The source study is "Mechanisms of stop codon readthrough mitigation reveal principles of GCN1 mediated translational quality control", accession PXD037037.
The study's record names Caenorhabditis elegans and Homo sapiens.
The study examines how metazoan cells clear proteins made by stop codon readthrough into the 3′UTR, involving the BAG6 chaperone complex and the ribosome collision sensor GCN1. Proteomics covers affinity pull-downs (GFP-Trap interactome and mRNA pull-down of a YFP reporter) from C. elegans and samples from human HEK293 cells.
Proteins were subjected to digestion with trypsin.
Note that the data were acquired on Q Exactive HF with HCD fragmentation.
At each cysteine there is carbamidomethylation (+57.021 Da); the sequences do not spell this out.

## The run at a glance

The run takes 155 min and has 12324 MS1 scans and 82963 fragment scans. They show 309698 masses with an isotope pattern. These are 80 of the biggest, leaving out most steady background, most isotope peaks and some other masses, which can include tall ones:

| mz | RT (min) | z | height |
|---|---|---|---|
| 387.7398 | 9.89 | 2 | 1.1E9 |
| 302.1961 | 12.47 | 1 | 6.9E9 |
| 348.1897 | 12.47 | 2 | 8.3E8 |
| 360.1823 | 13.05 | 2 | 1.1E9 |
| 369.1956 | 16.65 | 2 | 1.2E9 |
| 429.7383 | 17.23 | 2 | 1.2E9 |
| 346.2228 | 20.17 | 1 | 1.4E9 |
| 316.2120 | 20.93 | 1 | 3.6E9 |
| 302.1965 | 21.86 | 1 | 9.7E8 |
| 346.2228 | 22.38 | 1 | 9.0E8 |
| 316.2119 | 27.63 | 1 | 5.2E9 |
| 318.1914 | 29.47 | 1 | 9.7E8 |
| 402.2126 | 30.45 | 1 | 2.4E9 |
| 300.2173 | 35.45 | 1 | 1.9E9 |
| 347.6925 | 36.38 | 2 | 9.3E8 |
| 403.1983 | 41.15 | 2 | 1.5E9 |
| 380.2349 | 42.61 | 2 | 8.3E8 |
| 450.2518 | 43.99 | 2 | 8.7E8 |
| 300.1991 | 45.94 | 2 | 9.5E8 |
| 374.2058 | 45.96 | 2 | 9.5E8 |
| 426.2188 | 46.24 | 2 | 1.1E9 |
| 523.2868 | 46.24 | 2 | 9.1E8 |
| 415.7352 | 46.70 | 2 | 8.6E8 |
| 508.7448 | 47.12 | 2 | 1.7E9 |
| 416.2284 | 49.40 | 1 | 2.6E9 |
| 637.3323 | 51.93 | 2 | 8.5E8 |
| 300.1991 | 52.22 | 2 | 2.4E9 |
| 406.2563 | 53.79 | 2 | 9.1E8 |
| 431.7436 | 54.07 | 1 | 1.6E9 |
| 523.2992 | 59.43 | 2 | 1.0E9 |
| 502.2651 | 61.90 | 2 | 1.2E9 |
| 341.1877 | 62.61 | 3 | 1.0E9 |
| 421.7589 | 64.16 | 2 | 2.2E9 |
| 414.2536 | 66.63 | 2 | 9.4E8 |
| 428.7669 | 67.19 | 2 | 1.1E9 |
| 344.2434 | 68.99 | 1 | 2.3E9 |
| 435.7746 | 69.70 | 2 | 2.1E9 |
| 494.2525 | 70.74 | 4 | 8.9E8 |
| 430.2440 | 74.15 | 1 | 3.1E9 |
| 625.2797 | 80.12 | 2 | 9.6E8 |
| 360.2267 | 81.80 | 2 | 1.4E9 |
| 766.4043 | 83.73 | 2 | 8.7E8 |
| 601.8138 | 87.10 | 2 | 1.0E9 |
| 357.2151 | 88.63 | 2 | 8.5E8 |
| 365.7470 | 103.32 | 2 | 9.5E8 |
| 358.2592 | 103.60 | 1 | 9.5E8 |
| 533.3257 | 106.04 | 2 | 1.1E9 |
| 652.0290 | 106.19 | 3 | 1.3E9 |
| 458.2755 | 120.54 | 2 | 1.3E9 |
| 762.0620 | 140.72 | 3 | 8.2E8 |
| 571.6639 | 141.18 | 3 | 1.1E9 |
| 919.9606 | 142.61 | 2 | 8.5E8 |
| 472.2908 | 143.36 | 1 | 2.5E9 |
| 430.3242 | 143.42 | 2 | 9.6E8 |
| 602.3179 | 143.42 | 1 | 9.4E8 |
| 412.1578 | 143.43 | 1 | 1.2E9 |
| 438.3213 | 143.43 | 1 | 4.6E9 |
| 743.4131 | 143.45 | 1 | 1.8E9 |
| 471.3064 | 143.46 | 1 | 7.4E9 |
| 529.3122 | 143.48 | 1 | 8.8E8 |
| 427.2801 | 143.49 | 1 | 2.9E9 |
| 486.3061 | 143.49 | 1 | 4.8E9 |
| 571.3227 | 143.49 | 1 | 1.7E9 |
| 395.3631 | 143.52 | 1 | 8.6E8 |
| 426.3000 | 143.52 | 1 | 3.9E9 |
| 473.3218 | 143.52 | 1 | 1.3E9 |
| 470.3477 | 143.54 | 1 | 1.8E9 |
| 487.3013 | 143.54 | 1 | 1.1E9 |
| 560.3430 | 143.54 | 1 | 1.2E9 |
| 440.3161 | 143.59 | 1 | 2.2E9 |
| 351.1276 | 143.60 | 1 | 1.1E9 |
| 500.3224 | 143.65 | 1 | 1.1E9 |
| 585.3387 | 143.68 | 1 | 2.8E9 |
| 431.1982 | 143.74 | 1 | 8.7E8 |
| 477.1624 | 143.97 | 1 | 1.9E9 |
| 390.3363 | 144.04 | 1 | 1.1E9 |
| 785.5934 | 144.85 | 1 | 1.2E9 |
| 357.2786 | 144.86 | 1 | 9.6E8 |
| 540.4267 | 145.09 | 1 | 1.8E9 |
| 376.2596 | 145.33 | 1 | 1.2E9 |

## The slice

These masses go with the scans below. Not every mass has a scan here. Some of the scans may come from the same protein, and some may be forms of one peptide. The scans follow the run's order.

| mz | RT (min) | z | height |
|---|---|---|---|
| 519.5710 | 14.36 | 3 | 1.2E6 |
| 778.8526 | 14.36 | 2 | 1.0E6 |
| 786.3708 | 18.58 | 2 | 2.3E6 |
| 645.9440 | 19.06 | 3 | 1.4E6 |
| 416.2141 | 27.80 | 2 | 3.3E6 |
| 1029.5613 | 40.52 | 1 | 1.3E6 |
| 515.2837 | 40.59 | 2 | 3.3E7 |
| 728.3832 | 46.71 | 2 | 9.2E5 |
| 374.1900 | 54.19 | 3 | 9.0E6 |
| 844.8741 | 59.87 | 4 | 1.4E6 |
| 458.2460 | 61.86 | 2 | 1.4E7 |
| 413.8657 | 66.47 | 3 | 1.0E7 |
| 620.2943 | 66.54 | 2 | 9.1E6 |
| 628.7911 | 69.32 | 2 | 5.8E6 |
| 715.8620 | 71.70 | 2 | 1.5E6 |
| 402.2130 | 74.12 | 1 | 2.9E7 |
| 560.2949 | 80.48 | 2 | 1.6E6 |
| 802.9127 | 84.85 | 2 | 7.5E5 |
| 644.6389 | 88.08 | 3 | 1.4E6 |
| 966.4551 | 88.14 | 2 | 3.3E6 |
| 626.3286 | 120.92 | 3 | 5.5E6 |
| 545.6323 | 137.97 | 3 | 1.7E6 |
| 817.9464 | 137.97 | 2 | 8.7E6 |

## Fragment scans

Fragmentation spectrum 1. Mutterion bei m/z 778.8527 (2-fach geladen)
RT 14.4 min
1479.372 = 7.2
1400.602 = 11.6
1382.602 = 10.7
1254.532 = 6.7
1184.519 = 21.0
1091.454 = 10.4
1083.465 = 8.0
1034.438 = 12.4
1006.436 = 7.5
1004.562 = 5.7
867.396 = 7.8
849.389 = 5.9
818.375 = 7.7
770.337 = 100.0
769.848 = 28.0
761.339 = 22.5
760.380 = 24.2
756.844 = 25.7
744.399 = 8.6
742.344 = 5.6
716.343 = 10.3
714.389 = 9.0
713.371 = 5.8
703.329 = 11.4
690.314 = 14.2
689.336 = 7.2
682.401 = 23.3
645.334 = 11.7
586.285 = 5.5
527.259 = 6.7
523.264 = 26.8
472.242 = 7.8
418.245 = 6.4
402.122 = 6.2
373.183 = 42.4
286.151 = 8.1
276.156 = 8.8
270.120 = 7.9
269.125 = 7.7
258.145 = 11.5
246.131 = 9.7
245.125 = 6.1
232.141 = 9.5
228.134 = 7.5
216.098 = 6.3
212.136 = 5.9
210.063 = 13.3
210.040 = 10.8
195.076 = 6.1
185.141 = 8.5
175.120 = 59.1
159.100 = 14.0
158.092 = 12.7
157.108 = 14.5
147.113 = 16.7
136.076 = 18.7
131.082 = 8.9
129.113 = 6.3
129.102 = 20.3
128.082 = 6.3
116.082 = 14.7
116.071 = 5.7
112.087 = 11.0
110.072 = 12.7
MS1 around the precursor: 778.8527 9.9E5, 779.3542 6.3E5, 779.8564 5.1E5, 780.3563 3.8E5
Interpretation: RTDTSEQSEGYQR
Estimated probability: 0.99
From: Protein CASC3 (casc-3, G5EDE4)
Marked peaks: 175.120 = y1; 523.264 = y4; 867.396 = y7; 1083.465 = y9; 1184.519 = y10; 1400.602 = y12; 373.183 = b3; 690.314 = b6; 818.375 = b7; 1034.438 = b9; 1091.454 = b10; 1254.532 = b11; 1382.602 = b12; 157.108 = y1-18; 158.092 = y1-17; 286.151 = y2-17; 849.389 = y7-18; 129.113 = a1; 769.848 = parent-18^2; 770.337 = parent-17^2; 216.098 = int(QS); 112.087 = Imm-R-17; 136.076 = Imm-Y

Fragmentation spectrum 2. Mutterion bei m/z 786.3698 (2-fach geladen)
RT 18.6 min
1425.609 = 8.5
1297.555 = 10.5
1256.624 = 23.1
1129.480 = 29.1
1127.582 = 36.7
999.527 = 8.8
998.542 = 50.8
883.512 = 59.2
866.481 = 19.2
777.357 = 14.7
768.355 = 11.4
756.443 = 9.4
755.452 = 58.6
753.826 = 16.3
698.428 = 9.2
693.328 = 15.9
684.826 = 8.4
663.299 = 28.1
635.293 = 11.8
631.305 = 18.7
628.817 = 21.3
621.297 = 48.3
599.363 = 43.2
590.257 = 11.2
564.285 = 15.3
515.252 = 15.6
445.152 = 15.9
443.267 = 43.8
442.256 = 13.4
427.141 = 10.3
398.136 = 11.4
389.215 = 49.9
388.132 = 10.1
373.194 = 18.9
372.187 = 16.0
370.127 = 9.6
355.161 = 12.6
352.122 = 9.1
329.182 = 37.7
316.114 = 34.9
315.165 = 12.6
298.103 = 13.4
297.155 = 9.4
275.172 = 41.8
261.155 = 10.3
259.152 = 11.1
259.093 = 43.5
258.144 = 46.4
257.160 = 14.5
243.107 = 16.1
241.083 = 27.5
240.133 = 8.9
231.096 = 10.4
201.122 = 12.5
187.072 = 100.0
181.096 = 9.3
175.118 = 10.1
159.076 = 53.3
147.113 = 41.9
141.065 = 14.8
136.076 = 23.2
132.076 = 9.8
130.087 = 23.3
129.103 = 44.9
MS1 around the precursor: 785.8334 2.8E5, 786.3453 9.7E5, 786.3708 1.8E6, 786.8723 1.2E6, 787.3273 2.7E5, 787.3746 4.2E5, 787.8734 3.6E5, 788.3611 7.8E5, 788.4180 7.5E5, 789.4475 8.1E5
Interpretation: GEEEEDQGVRPAQK
Estimated probability: 0.99
From: Protein CASC3 (casc-3, G5EDE4)
Marked peaks: 147.113 = y1; 275.172 = y2; 443.267 = y4; 599.363 = y5; 698.428 = y6; 755.452 = y7; 883.512 = y8; 442.256 = y8^2; 998.542 = y9; 1127.582 = y10; 564.285 = y10^2; 1256.624 = y11; 628.817 = y11^2; 693.328 = y12^2; 187.072 = b2; 316.114 = b3; 445.152 = b4; 1129.480 = b10; 1297.555 = b12; 1425.609 = b13; 129.103 = y1-18; 130.087 = y1-17; 257.160 = y2-18; 258.144 = y2-17; 329.182 = y3-17; 866.481 = y8-17; 684.826 = y12-17^2; 298.103 = b3-18; 427.141 = b4-18; 159.076 = a2; 777.357 = parent-18^2; 231.096 = int(EE-28); 241.083 = int(EE-18); 259.093 = int(EE); 297.155 = int(PAQ)

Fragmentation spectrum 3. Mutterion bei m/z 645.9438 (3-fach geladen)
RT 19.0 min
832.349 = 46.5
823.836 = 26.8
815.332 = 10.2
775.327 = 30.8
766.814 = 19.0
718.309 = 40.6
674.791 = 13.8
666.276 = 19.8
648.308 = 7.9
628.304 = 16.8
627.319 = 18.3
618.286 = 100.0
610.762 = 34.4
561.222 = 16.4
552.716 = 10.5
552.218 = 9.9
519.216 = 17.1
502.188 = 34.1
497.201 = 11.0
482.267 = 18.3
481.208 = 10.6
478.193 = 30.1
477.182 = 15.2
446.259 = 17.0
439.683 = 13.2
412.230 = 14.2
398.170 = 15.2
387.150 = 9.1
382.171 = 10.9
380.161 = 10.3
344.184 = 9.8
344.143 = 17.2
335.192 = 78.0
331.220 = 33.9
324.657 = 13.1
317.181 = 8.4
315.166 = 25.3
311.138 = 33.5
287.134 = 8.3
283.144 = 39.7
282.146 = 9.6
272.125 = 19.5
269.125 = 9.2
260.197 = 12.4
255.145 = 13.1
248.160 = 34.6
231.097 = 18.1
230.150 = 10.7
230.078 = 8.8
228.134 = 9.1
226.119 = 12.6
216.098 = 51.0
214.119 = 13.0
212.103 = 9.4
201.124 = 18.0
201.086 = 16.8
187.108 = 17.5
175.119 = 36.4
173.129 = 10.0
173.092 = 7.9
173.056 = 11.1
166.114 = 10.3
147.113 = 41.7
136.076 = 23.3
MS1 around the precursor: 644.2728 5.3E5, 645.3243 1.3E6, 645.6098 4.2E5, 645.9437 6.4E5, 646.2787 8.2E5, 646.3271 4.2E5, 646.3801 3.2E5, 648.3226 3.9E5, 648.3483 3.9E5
Interpretation: GDVNNSQVQDDDSDDRR picked at isotope +1
Estimated probability: 0.99
From: Protein CASC3 (casc-3, G5EDE4)
Marked peaks: 175.119 = y1; 331.220 = y2; 166.114 = y2^2; 648.308 = y5; 324.657 = y5^2; 382.171 = y6^2; 439.683 = y7^2; 497.201 = y8^2; 561.222 = y9^2; 610.762 = y10^2; 674.791 = y11^2; 718.309 = y12^2; 775.327 = y13^2; 832.349 = y14^2; 173.056 = b2; 272.125 = b3; 552.218 = y9-18^2; 552.716 = y9-17^2; 666.276 = y11-17^2; 766.814 = y13-17^2; 823.836 = y14-17^2; 315.166 = int(SQV)

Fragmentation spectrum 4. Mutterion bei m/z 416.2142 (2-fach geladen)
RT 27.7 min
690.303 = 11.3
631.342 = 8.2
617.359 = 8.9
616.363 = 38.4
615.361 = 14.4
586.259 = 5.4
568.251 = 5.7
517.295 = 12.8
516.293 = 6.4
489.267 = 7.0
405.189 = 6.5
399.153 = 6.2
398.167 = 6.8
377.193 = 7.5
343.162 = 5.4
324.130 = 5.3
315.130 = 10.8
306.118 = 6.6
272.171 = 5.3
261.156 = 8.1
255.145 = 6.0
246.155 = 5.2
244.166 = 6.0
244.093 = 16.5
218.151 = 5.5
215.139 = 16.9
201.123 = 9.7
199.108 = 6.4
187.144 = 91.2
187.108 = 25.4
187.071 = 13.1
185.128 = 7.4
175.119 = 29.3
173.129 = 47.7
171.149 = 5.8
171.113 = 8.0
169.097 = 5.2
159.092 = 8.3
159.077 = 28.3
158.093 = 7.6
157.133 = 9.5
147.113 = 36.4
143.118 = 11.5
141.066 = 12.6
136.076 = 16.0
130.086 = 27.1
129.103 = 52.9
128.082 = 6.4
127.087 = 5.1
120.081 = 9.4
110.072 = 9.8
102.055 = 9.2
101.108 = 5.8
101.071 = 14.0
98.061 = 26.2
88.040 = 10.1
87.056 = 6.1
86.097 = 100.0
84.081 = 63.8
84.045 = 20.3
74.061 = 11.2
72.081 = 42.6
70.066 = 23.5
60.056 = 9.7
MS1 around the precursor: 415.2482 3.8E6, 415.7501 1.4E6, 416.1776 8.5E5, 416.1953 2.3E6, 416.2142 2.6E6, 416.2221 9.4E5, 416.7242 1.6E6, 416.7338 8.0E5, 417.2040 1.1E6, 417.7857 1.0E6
Interpretation: DAGVLDNK
Estimated probability: 0.95
From: Tubulin polymerization-promoting protein homolog (tppp-1, P91127)
Marked peaks: 147.113 = y1; 261.156 = y2; 489.267 = y4; 187.071 = b2; 244.093 = b3; 343.162 = b4; 129.103 = y1-18; 130.086 = y1-17; 88.040 = a1; 159.077 = a2; 72.081 = Imm-V; 84.081 = Imm-K-17; 86.097 = Imm-L/I; 87.056 = Imm-N; 101.108 = Imm-K

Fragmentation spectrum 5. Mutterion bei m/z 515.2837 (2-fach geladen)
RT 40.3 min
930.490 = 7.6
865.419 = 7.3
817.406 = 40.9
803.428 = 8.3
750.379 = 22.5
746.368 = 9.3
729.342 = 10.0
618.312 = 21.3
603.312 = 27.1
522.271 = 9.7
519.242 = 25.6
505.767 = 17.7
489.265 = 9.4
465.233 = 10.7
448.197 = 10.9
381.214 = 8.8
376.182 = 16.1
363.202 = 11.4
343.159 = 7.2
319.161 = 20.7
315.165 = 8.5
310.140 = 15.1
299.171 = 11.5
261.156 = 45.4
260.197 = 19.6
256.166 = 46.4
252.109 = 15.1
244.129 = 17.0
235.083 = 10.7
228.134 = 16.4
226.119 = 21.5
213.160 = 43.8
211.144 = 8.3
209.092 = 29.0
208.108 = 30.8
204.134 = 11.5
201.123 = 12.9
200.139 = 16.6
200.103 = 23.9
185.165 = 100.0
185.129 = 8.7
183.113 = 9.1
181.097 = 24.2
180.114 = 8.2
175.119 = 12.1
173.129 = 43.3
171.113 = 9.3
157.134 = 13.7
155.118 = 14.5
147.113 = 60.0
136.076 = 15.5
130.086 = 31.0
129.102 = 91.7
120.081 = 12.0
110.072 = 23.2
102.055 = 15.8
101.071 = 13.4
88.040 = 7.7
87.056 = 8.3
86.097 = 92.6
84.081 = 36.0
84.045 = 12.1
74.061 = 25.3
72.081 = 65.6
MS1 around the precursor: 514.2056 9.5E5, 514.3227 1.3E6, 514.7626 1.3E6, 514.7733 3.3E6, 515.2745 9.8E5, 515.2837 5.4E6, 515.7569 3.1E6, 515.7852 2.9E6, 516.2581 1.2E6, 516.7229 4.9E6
Interpretation: VLAQVAEGDK
Estimated probability: 0.99
From: Aldehyde dehydrogenase domain-containing protein (alh-1, Q20780)
Marked peaks: 147.113 = y1; 319.161 = y3; 519.242 = y5; 618.312 = y6; 746.368 = y7; 817.406 = y8; 930.490 = y9; 213.160 = b2; 129.102 = y1-18; 130.086 = y1-17; 244.129 = y2-18; 729.342 = y7-17; 185.165 = a2; 299.171 = int(AQV); 72.081 = Imm-V; 84.045 = Imm-E-18; 84.081 = Imm-K-17; 86.097 = Imm-L/I; 88.040 = Imm-D; 101.071 = Imm-Q; 102.055 = Imm-E

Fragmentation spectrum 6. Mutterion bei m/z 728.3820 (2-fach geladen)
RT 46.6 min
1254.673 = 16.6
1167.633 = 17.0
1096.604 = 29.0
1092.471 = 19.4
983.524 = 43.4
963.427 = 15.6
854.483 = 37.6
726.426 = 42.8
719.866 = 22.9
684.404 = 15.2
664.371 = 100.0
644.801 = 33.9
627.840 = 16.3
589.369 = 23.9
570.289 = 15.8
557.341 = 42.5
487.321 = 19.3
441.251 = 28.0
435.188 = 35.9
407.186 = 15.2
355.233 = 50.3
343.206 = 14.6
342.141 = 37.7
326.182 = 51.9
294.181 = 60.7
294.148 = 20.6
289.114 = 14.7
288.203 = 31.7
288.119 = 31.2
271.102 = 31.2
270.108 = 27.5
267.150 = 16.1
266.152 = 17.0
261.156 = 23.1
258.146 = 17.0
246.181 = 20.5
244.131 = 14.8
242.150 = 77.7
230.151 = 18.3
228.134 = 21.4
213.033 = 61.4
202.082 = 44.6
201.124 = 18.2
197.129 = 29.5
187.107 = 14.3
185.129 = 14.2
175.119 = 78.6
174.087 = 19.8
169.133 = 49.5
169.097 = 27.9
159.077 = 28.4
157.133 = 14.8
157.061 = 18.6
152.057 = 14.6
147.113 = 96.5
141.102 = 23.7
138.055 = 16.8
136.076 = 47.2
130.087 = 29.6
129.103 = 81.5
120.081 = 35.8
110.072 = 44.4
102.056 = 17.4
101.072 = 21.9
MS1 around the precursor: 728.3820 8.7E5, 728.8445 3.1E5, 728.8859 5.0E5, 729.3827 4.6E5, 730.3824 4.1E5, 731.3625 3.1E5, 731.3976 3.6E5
Interpretation: NSSALEQHTTIVR
Estimated probability: 0.99
From: TPR_MLP1_2 domain-containing protein (npp-21, Q5WRT9)
Marked peaks: 175.119 = y1; 589.369 = y5; 726.426 = y6; 854.483 = y7; 983.524 = y8; 1096.604 = y9; 1167.633 = y10; 1254.673 = y11; 627.840 = y11^2; 202.082 = b2; 289.114 = b3; 271.102 = b3-18; 342.141 = b4-18; 174.087 = a2; 719.866 = parent-17^2; 101.072 = Imm-Q; 102.056 = Imm-E; 110.072 = Imm-H

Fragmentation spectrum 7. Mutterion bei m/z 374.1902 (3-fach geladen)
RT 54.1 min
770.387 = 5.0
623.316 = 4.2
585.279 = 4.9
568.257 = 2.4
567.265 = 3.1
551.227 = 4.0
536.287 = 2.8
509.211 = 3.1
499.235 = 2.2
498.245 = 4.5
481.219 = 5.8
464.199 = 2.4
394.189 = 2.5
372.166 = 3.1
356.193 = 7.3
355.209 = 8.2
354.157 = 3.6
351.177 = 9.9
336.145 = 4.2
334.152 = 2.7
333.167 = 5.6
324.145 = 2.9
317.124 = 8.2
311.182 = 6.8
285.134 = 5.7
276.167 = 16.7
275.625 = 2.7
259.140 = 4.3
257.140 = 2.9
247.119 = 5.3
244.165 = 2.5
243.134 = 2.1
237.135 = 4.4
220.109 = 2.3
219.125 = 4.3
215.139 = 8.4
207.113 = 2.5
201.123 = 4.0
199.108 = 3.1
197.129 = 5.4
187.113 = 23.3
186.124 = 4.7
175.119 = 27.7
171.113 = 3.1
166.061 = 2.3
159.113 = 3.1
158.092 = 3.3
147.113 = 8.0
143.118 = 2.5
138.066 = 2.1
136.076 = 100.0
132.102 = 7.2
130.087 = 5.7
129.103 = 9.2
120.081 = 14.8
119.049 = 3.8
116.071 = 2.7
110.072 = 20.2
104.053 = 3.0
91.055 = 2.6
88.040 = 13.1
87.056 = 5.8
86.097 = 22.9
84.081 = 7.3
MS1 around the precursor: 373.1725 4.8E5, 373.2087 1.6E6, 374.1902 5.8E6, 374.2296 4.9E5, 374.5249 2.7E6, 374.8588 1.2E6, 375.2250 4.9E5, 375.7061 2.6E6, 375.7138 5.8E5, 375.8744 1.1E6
Interpretation: NVHFSYPTR
Estimated probability: 0.99
From: ABC-type antigen peptide transporter (haf-4, Q9TZD9)
Marked peaks: 175.119 = y1; 276.167 = y2; 187.113 = y3^2; 536.287 = y4; 623.316 = y5; 770.387 = y6; 351.177 = b3; 498.245 = b4; 585.279 = b5; 158.092 = y1-17; 259.140 = y2-17; 355.209 = y3-18; 356.193 = y3-17; 333.167 = b3-18; 334.152 = b3-17; 481.219 = b4-17; 567.265 = b5-18; 568.257 = b5-17; 87.056 = a1; 186.124 = a2; 171.113 = int(PT-28); 199.108 = int(PT); 237.135 = int(VH); 257.140 = int(HF-28); 285.134 = int(HF); 354.157 = int(HFS-18); 372.166 = int(HFS); 110.072 = Imm-H; 120.081 = Imm-F; 136.076 = Imm-Y

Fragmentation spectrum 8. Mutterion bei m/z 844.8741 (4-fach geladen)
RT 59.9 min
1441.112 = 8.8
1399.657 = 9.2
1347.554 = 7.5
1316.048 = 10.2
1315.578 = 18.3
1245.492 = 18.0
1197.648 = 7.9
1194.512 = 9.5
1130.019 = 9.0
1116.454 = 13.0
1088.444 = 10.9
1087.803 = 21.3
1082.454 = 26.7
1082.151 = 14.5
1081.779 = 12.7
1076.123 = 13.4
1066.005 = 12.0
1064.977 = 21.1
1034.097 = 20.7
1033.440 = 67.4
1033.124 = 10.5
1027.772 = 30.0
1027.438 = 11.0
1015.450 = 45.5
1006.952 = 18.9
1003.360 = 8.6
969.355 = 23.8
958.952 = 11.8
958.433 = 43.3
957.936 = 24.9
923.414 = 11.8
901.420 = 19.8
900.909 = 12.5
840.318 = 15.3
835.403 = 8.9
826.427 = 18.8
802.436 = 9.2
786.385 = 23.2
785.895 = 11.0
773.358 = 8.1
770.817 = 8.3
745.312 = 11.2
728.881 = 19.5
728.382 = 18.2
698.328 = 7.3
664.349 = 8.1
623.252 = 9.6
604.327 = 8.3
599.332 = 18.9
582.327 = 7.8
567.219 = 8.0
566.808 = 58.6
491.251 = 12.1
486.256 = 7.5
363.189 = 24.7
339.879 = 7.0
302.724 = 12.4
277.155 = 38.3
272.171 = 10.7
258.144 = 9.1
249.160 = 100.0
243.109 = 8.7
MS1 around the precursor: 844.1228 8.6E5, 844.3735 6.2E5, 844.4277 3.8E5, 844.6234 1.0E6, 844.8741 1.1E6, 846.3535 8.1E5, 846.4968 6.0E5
Interpretation: IYSEDHNQEEVDNDDDEEARPAPTIQSEK picked at isotope +3
Estimated probability: 0.99
From: PSP proline-rich domain-containing protein (CELE_Y34D9A.7, Q9N457)
Marked peaks: 363.189 = y3; 491.251 = y4; 604.327 = y5; 802.436 = y7; 1197.648 = y11; 599.332 = y11^2; 728.382 = y13^2; 785.895 = y14^2; 900.909 = y16^2; 957.936 = y17^2; 1015.450 = y18^2; 1064.977 = y19^2; 1441.112 = y25^2; 1033.124 = y27^3; 277.155 = b2; 745.312 = b6; 1116.454 = b9; 1245.492 = b10; 623.252 = b10^2; 1033.440 = b27^3; 258.144 = y2-18; 1006.952 = y18-17^2; 249.160 = a2; 243.109 = int(NQ); 728.881 = y13^2 iso1; 958.433 = y17^2 iso1

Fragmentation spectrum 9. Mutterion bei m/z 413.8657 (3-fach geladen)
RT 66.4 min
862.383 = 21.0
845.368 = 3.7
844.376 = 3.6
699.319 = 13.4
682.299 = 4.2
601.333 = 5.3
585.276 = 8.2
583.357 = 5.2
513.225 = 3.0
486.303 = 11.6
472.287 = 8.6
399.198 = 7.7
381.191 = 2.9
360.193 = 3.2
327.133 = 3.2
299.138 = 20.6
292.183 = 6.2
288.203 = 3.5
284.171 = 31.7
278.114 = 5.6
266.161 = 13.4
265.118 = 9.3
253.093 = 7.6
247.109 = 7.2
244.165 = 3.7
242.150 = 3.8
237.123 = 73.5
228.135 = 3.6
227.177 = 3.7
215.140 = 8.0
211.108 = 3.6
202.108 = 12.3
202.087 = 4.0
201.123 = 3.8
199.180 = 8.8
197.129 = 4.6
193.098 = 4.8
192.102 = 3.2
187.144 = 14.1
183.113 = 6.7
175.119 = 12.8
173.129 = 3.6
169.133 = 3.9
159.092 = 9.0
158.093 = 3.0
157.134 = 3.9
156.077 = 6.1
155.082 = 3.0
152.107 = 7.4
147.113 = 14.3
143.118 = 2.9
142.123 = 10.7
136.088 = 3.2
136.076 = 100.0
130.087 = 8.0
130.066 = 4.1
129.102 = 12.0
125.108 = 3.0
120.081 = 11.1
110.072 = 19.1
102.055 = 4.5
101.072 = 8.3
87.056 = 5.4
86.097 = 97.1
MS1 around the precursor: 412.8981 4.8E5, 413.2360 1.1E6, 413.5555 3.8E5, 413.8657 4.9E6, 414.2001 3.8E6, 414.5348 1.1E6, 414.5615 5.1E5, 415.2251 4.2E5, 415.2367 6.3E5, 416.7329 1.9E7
Interpretation: LTYYNWDHK
Estimated probability: 0.99
From: C-type lectin domain-containing protein 91 (clec-91, Q94417)
Marked peaks: 147.113 = y1; 284.171 = y2; 399.198 = y3; 585.276 = y4; 699.319 = y5; 862.383 = y6; 513.225 = y7^2; 215.140 = b2; 129.102 = y1-18; 130.087 = y1-17; 266.161 = y2-18; 381.191 = y3-18; 682.299 = y5-17; 844.376 = y6-18; 845.368 = y6-17; 197.129 = b2-18; 360.193 = b3-18; 187.144 = a2; 237.123 = int(TY-28); 247.109 = int(TY-18); 253.093 = int(DH); 265.118 = int(TY); 278.114 = int(YN); 299.138 = int(YY-28); 327.133 = int(YY); 86.097 = Imm-L/I; 87.056 = Imm-N; 110.072 = Imm-H; 136.076 = Imm-Y; 159.092 = Imm-W

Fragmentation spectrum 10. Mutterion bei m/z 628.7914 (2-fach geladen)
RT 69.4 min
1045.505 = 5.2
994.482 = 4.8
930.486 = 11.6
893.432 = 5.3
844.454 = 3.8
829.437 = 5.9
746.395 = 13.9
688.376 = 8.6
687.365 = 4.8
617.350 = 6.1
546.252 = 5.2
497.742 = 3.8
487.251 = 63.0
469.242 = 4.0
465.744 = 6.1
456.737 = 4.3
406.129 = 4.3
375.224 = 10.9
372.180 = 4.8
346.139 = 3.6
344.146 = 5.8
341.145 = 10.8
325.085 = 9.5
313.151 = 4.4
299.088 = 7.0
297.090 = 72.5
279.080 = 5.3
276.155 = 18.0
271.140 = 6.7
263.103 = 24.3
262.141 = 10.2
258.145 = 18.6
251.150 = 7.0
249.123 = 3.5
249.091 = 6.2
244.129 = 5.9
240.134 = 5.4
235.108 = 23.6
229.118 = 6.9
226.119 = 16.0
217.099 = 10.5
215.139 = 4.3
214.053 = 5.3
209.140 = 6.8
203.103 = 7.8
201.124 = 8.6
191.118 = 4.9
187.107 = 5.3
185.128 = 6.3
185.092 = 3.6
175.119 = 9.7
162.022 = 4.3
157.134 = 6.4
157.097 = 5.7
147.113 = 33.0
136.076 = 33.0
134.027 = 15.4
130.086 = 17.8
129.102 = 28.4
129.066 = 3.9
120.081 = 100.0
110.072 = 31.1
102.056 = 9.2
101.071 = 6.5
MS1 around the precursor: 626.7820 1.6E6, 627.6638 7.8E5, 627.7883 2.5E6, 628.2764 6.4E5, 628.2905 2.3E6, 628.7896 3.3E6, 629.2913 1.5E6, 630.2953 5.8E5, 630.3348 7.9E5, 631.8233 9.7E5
Interpretation: FDTM[+15.9949]EELVEK
Estimated probability: 0.99
From: Aldehyde dehydrogenase domain-containing protein (alh-1, Q20780)
Marked peaks: 147.113 = y1; 276.155 = y2; 375.224 = y3; 617.350 = y5; 746.395 = y6; 893.432 = y7; 994.482 = y8; 497.742 = y8^2; 263.103 = b2; 129.102 = y1-18; 130.086 = y1-17; 258.145 = y2-18; 465.744 = y8-64^2; 1045.505 = y9-64; 546.252 = y9-18^2; 346.139 = b3-18; 235.108 = a2; 406.129 = int(M[+15.9949]EE); 102.056 = Imm-E; 120.081 = Imm-F

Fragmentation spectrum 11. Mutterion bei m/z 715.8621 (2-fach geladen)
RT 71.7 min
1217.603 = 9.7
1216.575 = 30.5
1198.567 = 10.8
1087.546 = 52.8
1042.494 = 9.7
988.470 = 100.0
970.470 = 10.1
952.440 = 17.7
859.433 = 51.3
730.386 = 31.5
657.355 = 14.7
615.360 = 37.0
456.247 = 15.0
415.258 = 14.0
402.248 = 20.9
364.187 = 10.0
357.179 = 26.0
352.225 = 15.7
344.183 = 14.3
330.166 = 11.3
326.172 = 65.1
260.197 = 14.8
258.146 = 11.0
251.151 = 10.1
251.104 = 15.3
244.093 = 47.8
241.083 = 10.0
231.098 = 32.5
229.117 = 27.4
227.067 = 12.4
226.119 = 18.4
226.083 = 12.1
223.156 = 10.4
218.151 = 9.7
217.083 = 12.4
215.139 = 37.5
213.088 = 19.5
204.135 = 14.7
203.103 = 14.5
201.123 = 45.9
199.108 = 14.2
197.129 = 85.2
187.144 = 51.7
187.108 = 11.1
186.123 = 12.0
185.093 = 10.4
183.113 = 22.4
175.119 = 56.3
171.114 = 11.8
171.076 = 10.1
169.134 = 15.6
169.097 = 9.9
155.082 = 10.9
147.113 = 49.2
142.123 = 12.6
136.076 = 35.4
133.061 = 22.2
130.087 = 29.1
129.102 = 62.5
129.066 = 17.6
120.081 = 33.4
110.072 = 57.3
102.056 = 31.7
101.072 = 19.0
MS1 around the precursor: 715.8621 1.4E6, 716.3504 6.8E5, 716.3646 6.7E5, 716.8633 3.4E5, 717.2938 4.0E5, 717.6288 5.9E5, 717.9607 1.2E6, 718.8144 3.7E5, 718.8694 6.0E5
Interpretation: LTEVEEDNVNLR
Estimated probability: 0.99
From: TPR_MLP1_2 domain-containing protein (npp-21, Q5WRT9)
Marked peaks: 175.119 = y1; 402.248 = y3; 615.360 = y5; 730.386 = y6; 859.433 = y7; 988.470 = y8; 1087.546 = y9; 1216.575 = y10; 215.139 = b2; 344.183 = b3; 357.179 = y6-17^2; 970.470 = y8-18; 1198.567 = y10-18; 197.129 = b2-18; 326.172 = b3-18; 187.144 = a2; 203.103 = int(TE-28); 213.088 = int(TE-18); 231.098 = int(TE); 330.166 = int(TEV); 102.056 = Imm-E

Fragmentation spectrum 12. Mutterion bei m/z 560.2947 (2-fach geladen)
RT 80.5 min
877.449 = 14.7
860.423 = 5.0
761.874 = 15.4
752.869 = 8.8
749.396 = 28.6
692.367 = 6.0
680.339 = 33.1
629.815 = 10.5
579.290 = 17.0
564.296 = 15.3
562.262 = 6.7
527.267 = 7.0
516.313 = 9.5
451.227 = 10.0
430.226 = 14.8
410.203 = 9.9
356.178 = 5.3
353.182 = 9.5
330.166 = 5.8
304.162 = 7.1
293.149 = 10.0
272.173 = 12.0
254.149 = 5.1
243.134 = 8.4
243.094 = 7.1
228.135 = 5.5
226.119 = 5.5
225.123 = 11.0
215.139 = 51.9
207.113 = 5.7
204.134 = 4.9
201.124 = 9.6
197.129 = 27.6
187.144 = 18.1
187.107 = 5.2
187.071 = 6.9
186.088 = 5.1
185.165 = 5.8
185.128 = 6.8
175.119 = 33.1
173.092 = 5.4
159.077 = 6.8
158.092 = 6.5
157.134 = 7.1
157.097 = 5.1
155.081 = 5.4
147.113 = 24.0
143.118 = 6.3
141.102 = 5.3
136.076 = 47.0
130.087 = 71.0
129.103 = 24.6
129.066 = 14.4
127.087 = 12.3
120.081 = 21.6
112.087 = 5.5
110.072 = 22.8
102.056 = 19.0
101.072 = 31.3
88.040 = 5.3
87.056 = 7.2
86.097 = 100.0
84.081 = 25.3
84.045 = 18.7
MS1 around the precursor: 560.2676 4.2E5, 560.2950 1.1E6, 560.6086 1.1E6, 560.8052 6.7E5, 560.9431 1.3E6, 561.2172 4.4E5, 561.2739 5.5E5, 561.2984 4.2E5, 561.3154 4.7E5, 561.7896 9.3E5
Interpretation: EIQGIQFER
Estimated probability: 0.99
From: TPR_MLP1_2 domain-containing protein (npp-21, Q5WRT9)
Marked peaks: 175.119 = y1; 304.162 = y2; 451.227 = y3; 579.290 = y4; 692.367 = y5; 749.396 = y6; 877.449 = y7; 243.134 = b2; 158.092 = y1-17; 562.262 = y4-17; 860.423 = y7-17; 430.226 = y7-18^2; 225.123 = b2-18; 353.182 = b3-18; 410.203 = b4-18; 102.056 = a1; 215.139 = a2; 84.045 = Imm-E-18; 86.097 = Imm-L/I; 101.072 = Imm-Q; 112.087 = Imm-R-17; 120.081 = Imm-F

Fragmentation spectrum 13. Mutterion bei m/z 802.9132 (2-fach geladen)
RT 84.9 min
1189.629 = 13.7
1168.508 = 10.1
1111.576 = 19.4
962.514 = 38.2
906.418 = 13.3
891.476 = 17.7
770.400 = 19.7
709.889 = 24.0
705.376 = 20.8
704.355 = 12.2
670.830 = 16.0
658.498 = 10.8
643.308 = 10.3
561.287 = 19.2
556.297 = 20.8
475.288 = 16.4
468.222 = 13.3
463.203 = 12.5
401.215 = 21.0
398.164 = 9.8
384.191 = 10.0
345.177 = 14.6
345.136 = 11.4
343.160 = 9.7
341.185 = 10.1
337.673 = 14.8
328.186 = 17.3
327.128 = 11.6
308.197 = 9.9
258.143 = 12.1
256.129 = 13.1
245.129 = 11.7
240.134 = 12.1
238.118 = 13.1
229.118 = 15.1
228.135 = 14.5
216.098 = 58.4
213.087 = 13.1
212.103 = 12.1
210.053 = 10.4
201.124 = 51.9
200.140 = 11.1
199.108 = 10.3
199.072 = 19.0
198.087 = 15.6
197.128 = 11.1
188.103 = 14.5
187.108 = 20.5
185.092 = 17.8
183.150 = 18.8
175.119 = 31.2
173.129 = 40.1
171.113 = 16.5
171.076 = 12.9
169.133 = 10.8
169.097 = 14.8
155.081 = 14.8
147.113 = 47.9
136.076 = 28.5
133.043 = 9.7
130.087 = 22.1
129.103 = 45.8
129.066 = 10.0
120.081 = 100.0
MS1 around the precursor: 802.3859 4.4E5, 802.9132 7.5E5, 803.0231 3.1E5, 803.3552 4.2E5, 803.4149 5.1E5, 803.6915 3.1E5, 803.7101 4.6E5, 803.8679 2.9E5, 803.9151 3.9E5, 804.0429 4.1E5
Interpretation: NTEANIASVTETNIK
Estimated probability: 0.99
From: TPR_MLP1_2 domain-containing protein (npp-21, Q5WRT9)
Marked peaks: 147.113 = y1; 475.288 = y4; 705.376 = y6; 891.476 = y8; 962.514 = y9; 216.098 = b2; 345.136 = b3; 643.308 = b6; 129.103 = y1-18; 130.087 = y1-17; 198.087 = b2-18; 199.072 = b2-17; 327.128 = b3-18; 398.164 = b4-18; 188.103 = a2; 240.134 = int(ASV-18); 258.143 = int(ASV)

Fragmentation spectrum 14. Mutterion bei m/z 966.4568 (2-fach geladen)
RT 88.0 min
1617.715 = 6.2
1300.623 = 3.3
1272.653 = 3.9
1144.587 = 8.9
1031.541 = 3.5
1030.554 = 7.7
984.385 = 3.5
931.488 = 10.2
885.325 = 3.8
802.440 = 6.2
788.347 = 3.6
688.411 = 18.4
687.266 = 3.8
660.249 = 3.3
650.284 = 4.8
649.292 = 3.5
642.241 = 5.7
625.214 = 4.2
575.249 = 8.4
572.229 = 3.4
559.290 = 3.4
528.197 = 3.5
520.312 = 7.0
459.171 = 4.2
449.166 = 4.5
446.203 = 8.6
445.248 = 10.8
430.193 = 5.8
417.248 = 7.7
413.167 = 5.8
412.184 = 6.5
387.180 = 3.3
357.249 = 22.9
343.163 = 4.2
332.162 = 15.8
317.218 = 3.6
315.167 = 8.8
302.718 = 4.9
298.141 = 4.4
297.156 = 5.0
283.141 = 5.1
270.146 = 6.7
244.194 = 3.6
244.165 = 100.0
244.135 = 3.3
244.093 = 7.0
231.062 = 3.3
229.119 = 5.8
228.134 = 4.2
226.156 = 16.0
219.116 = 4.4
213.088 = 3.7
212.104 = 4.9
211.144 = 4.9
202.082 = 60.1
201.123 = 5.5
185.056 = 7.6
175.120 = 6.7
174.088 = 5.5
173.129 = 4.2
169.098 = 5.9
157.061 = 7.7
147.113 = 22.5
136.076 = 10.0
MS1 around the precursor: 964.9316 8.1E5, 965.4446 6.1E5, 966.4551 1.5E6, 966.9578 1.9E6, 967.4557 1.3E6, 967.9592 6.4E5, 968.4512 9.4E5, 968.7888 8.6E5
Interpretation: SNLDDDQNVENPAYIPK
Estimated probability: 0.99
From: Protein CASC3 (casc-3, G5EDE4)
Marked peaks: 147.113 = y1; 244.165 = y2; 357.249 = y3; 520.312 = y4; 688.411 = y6; 802.440 = y7; 931.488 = y8; 1030.554 = y9; 1144.587 = y10; 1272.653 = y11; 202.082 = b2; 315.167 = b3; 430.193 = b4; 660.249 = b6; 226.156 = y2-18; 185.056 = b2-17; 297.156 = b3-18; 298.141 = b3-17; 412.184 = b4-18; 413.167 = b4-17; 528.197 = b5-17; 642.241 = b6-18; 885.325 = b8-17; 984.385 = b9-17; 174.088 = a2; 169.098 = int(PA); 201.123 = int(LD-28); 211.144 = int(IP); 212.104 = int(NP); 228.134 = int(NL); 229.119 = int(LD); 231.062 = int(DD); 244.093 = int(DQ); 283.141 = int(NPA); 332.162 = int(PAY); 343.163 = int(NLD); 446.203 = int(NPAY); 459.171 = int(LDDD); 136.076 = Imm-Y

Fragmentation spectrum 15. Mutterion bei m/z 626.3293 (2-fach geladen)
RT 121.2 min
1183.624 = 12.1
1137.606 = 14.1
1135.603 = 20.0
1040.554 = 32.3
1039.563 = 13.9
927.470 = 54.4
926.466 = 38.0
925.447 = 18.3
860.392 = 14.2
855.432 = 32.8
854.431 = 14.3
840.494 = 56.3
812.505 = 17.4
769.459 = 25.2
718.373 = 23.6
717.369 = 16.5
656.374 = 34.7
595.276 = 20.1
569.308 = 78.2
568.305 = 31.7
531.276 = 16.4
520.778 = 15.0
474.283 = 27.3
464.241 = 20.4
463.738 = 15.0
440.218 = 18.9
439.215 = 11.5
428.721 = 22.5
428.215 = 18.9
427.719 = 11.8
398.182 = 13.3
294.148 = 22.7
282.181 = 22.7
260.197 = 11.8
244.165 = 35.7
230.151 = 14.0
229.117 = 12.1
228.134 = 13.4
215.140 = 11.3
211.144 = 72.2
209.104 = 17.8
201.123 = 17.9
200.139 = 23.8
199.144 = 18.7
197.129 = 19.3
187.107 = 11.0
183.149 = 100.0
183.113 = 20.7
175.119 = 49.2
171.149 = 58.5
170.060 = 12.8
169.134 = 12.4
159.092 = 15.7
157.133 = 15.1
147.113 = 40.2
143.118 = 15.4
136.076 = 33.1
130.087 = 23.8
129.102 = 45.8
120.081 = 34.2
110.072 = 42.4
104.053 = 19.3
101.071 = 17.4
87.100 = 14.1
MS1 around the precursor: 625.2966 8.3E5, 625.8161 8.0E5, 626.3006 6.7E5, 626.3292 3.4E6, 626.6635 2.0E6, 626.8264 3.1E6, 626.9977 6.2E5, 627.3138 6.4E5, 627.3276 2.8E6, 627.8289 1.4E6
Interpretation: not identified

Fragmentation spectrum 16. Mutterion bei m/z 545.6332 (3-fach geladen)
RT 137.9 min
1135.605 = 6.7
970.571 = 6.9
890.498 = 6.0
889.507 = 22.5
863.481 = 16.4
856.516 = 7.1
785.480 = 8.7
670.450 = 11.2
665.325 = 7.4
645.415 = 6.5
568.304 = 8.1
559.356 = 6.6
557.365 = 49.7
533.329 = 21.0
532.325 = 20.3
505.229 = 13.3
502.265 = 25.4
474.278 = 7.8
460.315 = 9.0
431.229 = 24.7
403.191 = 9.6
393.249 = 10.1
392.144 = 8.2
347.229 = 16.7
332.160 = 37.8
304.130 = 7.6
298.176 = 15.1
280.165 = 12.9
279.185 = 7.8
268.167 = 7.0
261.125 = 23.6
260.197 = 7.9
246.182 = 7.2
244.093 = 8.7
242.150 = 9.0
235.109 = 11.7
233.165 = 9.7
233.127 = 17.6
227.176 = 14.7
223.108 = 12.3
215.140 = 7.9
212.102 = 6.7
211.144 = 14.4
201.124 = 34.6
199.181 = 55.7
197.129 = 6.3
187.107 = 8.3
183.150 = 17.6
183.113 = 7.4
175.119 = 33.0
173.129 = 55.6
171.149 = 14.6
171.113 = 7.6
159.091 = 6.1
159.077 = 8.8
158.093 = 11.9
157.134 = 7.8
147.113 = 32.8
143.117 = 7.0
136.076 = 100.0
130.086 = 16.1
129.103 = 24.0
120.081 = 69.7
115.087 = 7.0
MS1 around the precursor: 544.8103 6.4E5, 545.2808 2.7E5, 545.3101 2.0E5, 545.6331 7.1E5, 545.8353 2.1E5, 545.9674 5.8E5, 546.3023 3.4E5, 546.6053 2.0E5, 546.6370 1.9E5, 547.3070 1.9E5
Interpretation: PYAVAYNADLPLSIK
Estimated probability: 0.99
From: Aldehyde dehydrogenase domain-containing protein (alh-1, Q20780)
Marked peaks: 147.113 = y1; 260.197 = y2; 347.229 = y3; 460.315 = y4; 557.365 = y5; 279.185 = y5^2; 670.450 = y6; 785.480 = y7; 393.249 = y7^2; 856.516 = y8; 970.571 = y9; 261.125 = b2; 332.160 = b3; 431.229 = b4; 502.265 = b5; 665.325 = b6; 129.103 = y1-18; 130.086 = y1-17; 233.127 = a2; 242.150 = int(AVA); 280.165 = int(PLS-18); 298.176 = int(PLS); 136.076 = Imm-Y

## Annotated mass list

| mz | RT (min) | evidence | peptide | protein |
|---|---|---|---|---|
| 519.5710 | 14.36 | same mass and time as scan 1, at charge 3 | RTDTSEQSEGYQR | casc-3 |
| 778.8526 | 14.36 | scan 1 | RTDTSEQSEGYQR | casc-3 |
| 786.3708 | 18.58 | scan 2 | GEEEEDQGVRPAQK | casc-3 |
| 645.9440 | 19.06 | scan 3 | GDVNNSQVQDDDSDDRR picked at isotope +1 | casc-3 |
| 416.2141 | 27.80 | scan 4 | DAGVLDNK | tppp-1 |
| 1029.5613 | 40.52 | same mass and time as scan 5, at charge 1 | VLAQVAEGDK | alh-1 |
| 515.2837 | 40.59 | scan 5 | VLAQVAEGDK | alh-1 |
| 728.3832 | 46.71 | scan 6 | NSSALEQHTTIVR | npp-21 |
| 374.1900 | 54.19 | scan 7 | NVHFSYPTR | haf-4 |
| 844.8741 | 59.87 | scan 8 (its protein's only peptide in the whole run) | IYSEDHNQEEVDNDDDEEARPAPTIQSEK picked at isotope +3 | PSP proline-rich domain-containing protein (Q9N457) (rests on one peptide) |
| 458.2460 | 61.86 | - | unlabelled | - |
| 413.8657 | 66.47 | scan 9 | LTYYNWDHK | clec-91 |
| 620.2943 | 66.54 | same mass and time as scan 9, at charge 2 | LTYYNWDHK | clec-91 |
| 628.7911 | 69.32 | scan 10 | FDTM[+15.9949]EELVEK | alh-1 |
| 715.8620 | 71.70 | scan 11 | LTEVEEDNVNLR | npp-21 |
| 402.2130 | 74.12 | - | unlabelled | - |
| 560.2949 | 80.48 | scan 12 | EIQGIQFER | npp-21 |
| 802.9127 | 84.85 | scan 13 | NTEANIASVTETNIK | npp-21 |
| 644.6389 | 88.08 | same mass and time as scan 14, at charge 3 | SNLDDDQNVENPAYIPK | casc-3 |
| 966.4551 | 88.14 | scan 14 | SNLDDDQNVENPAYIPK | casc-3 |
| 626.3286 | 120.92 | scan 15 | unlabelled | - |
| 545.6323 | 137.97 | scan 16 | PYAVAYNADLPLSIK | alh-1 |
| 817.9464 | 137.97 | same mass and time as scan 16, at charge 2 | PYAVAYNADLPLSIK | alh-1 |

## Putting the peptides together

- Scans 1, 2, 3 and 14: 4 peptides of Protein CASC3 (casc-3, G5EDE4). These scans cover residues 79-95, 108-124, 234-247 and 406-418 of its 584 residues.
- Scans 5, 10 and 16: 3 peptides of Aldehyde dehydrogenase domain-containing protein (alh-1, Q20780). These scans cover residues 57-66, 123-137 and 420-429 of its 510 residues.
- Scans 6, 11, 12 and 13: 4 peptides of TPR_MLP1_2 domain-containing protein (npp-21, Q5WRT9). These scans cover residues 153-161, 390-401, 643-657 and 1020-1032 of its 1970 residues.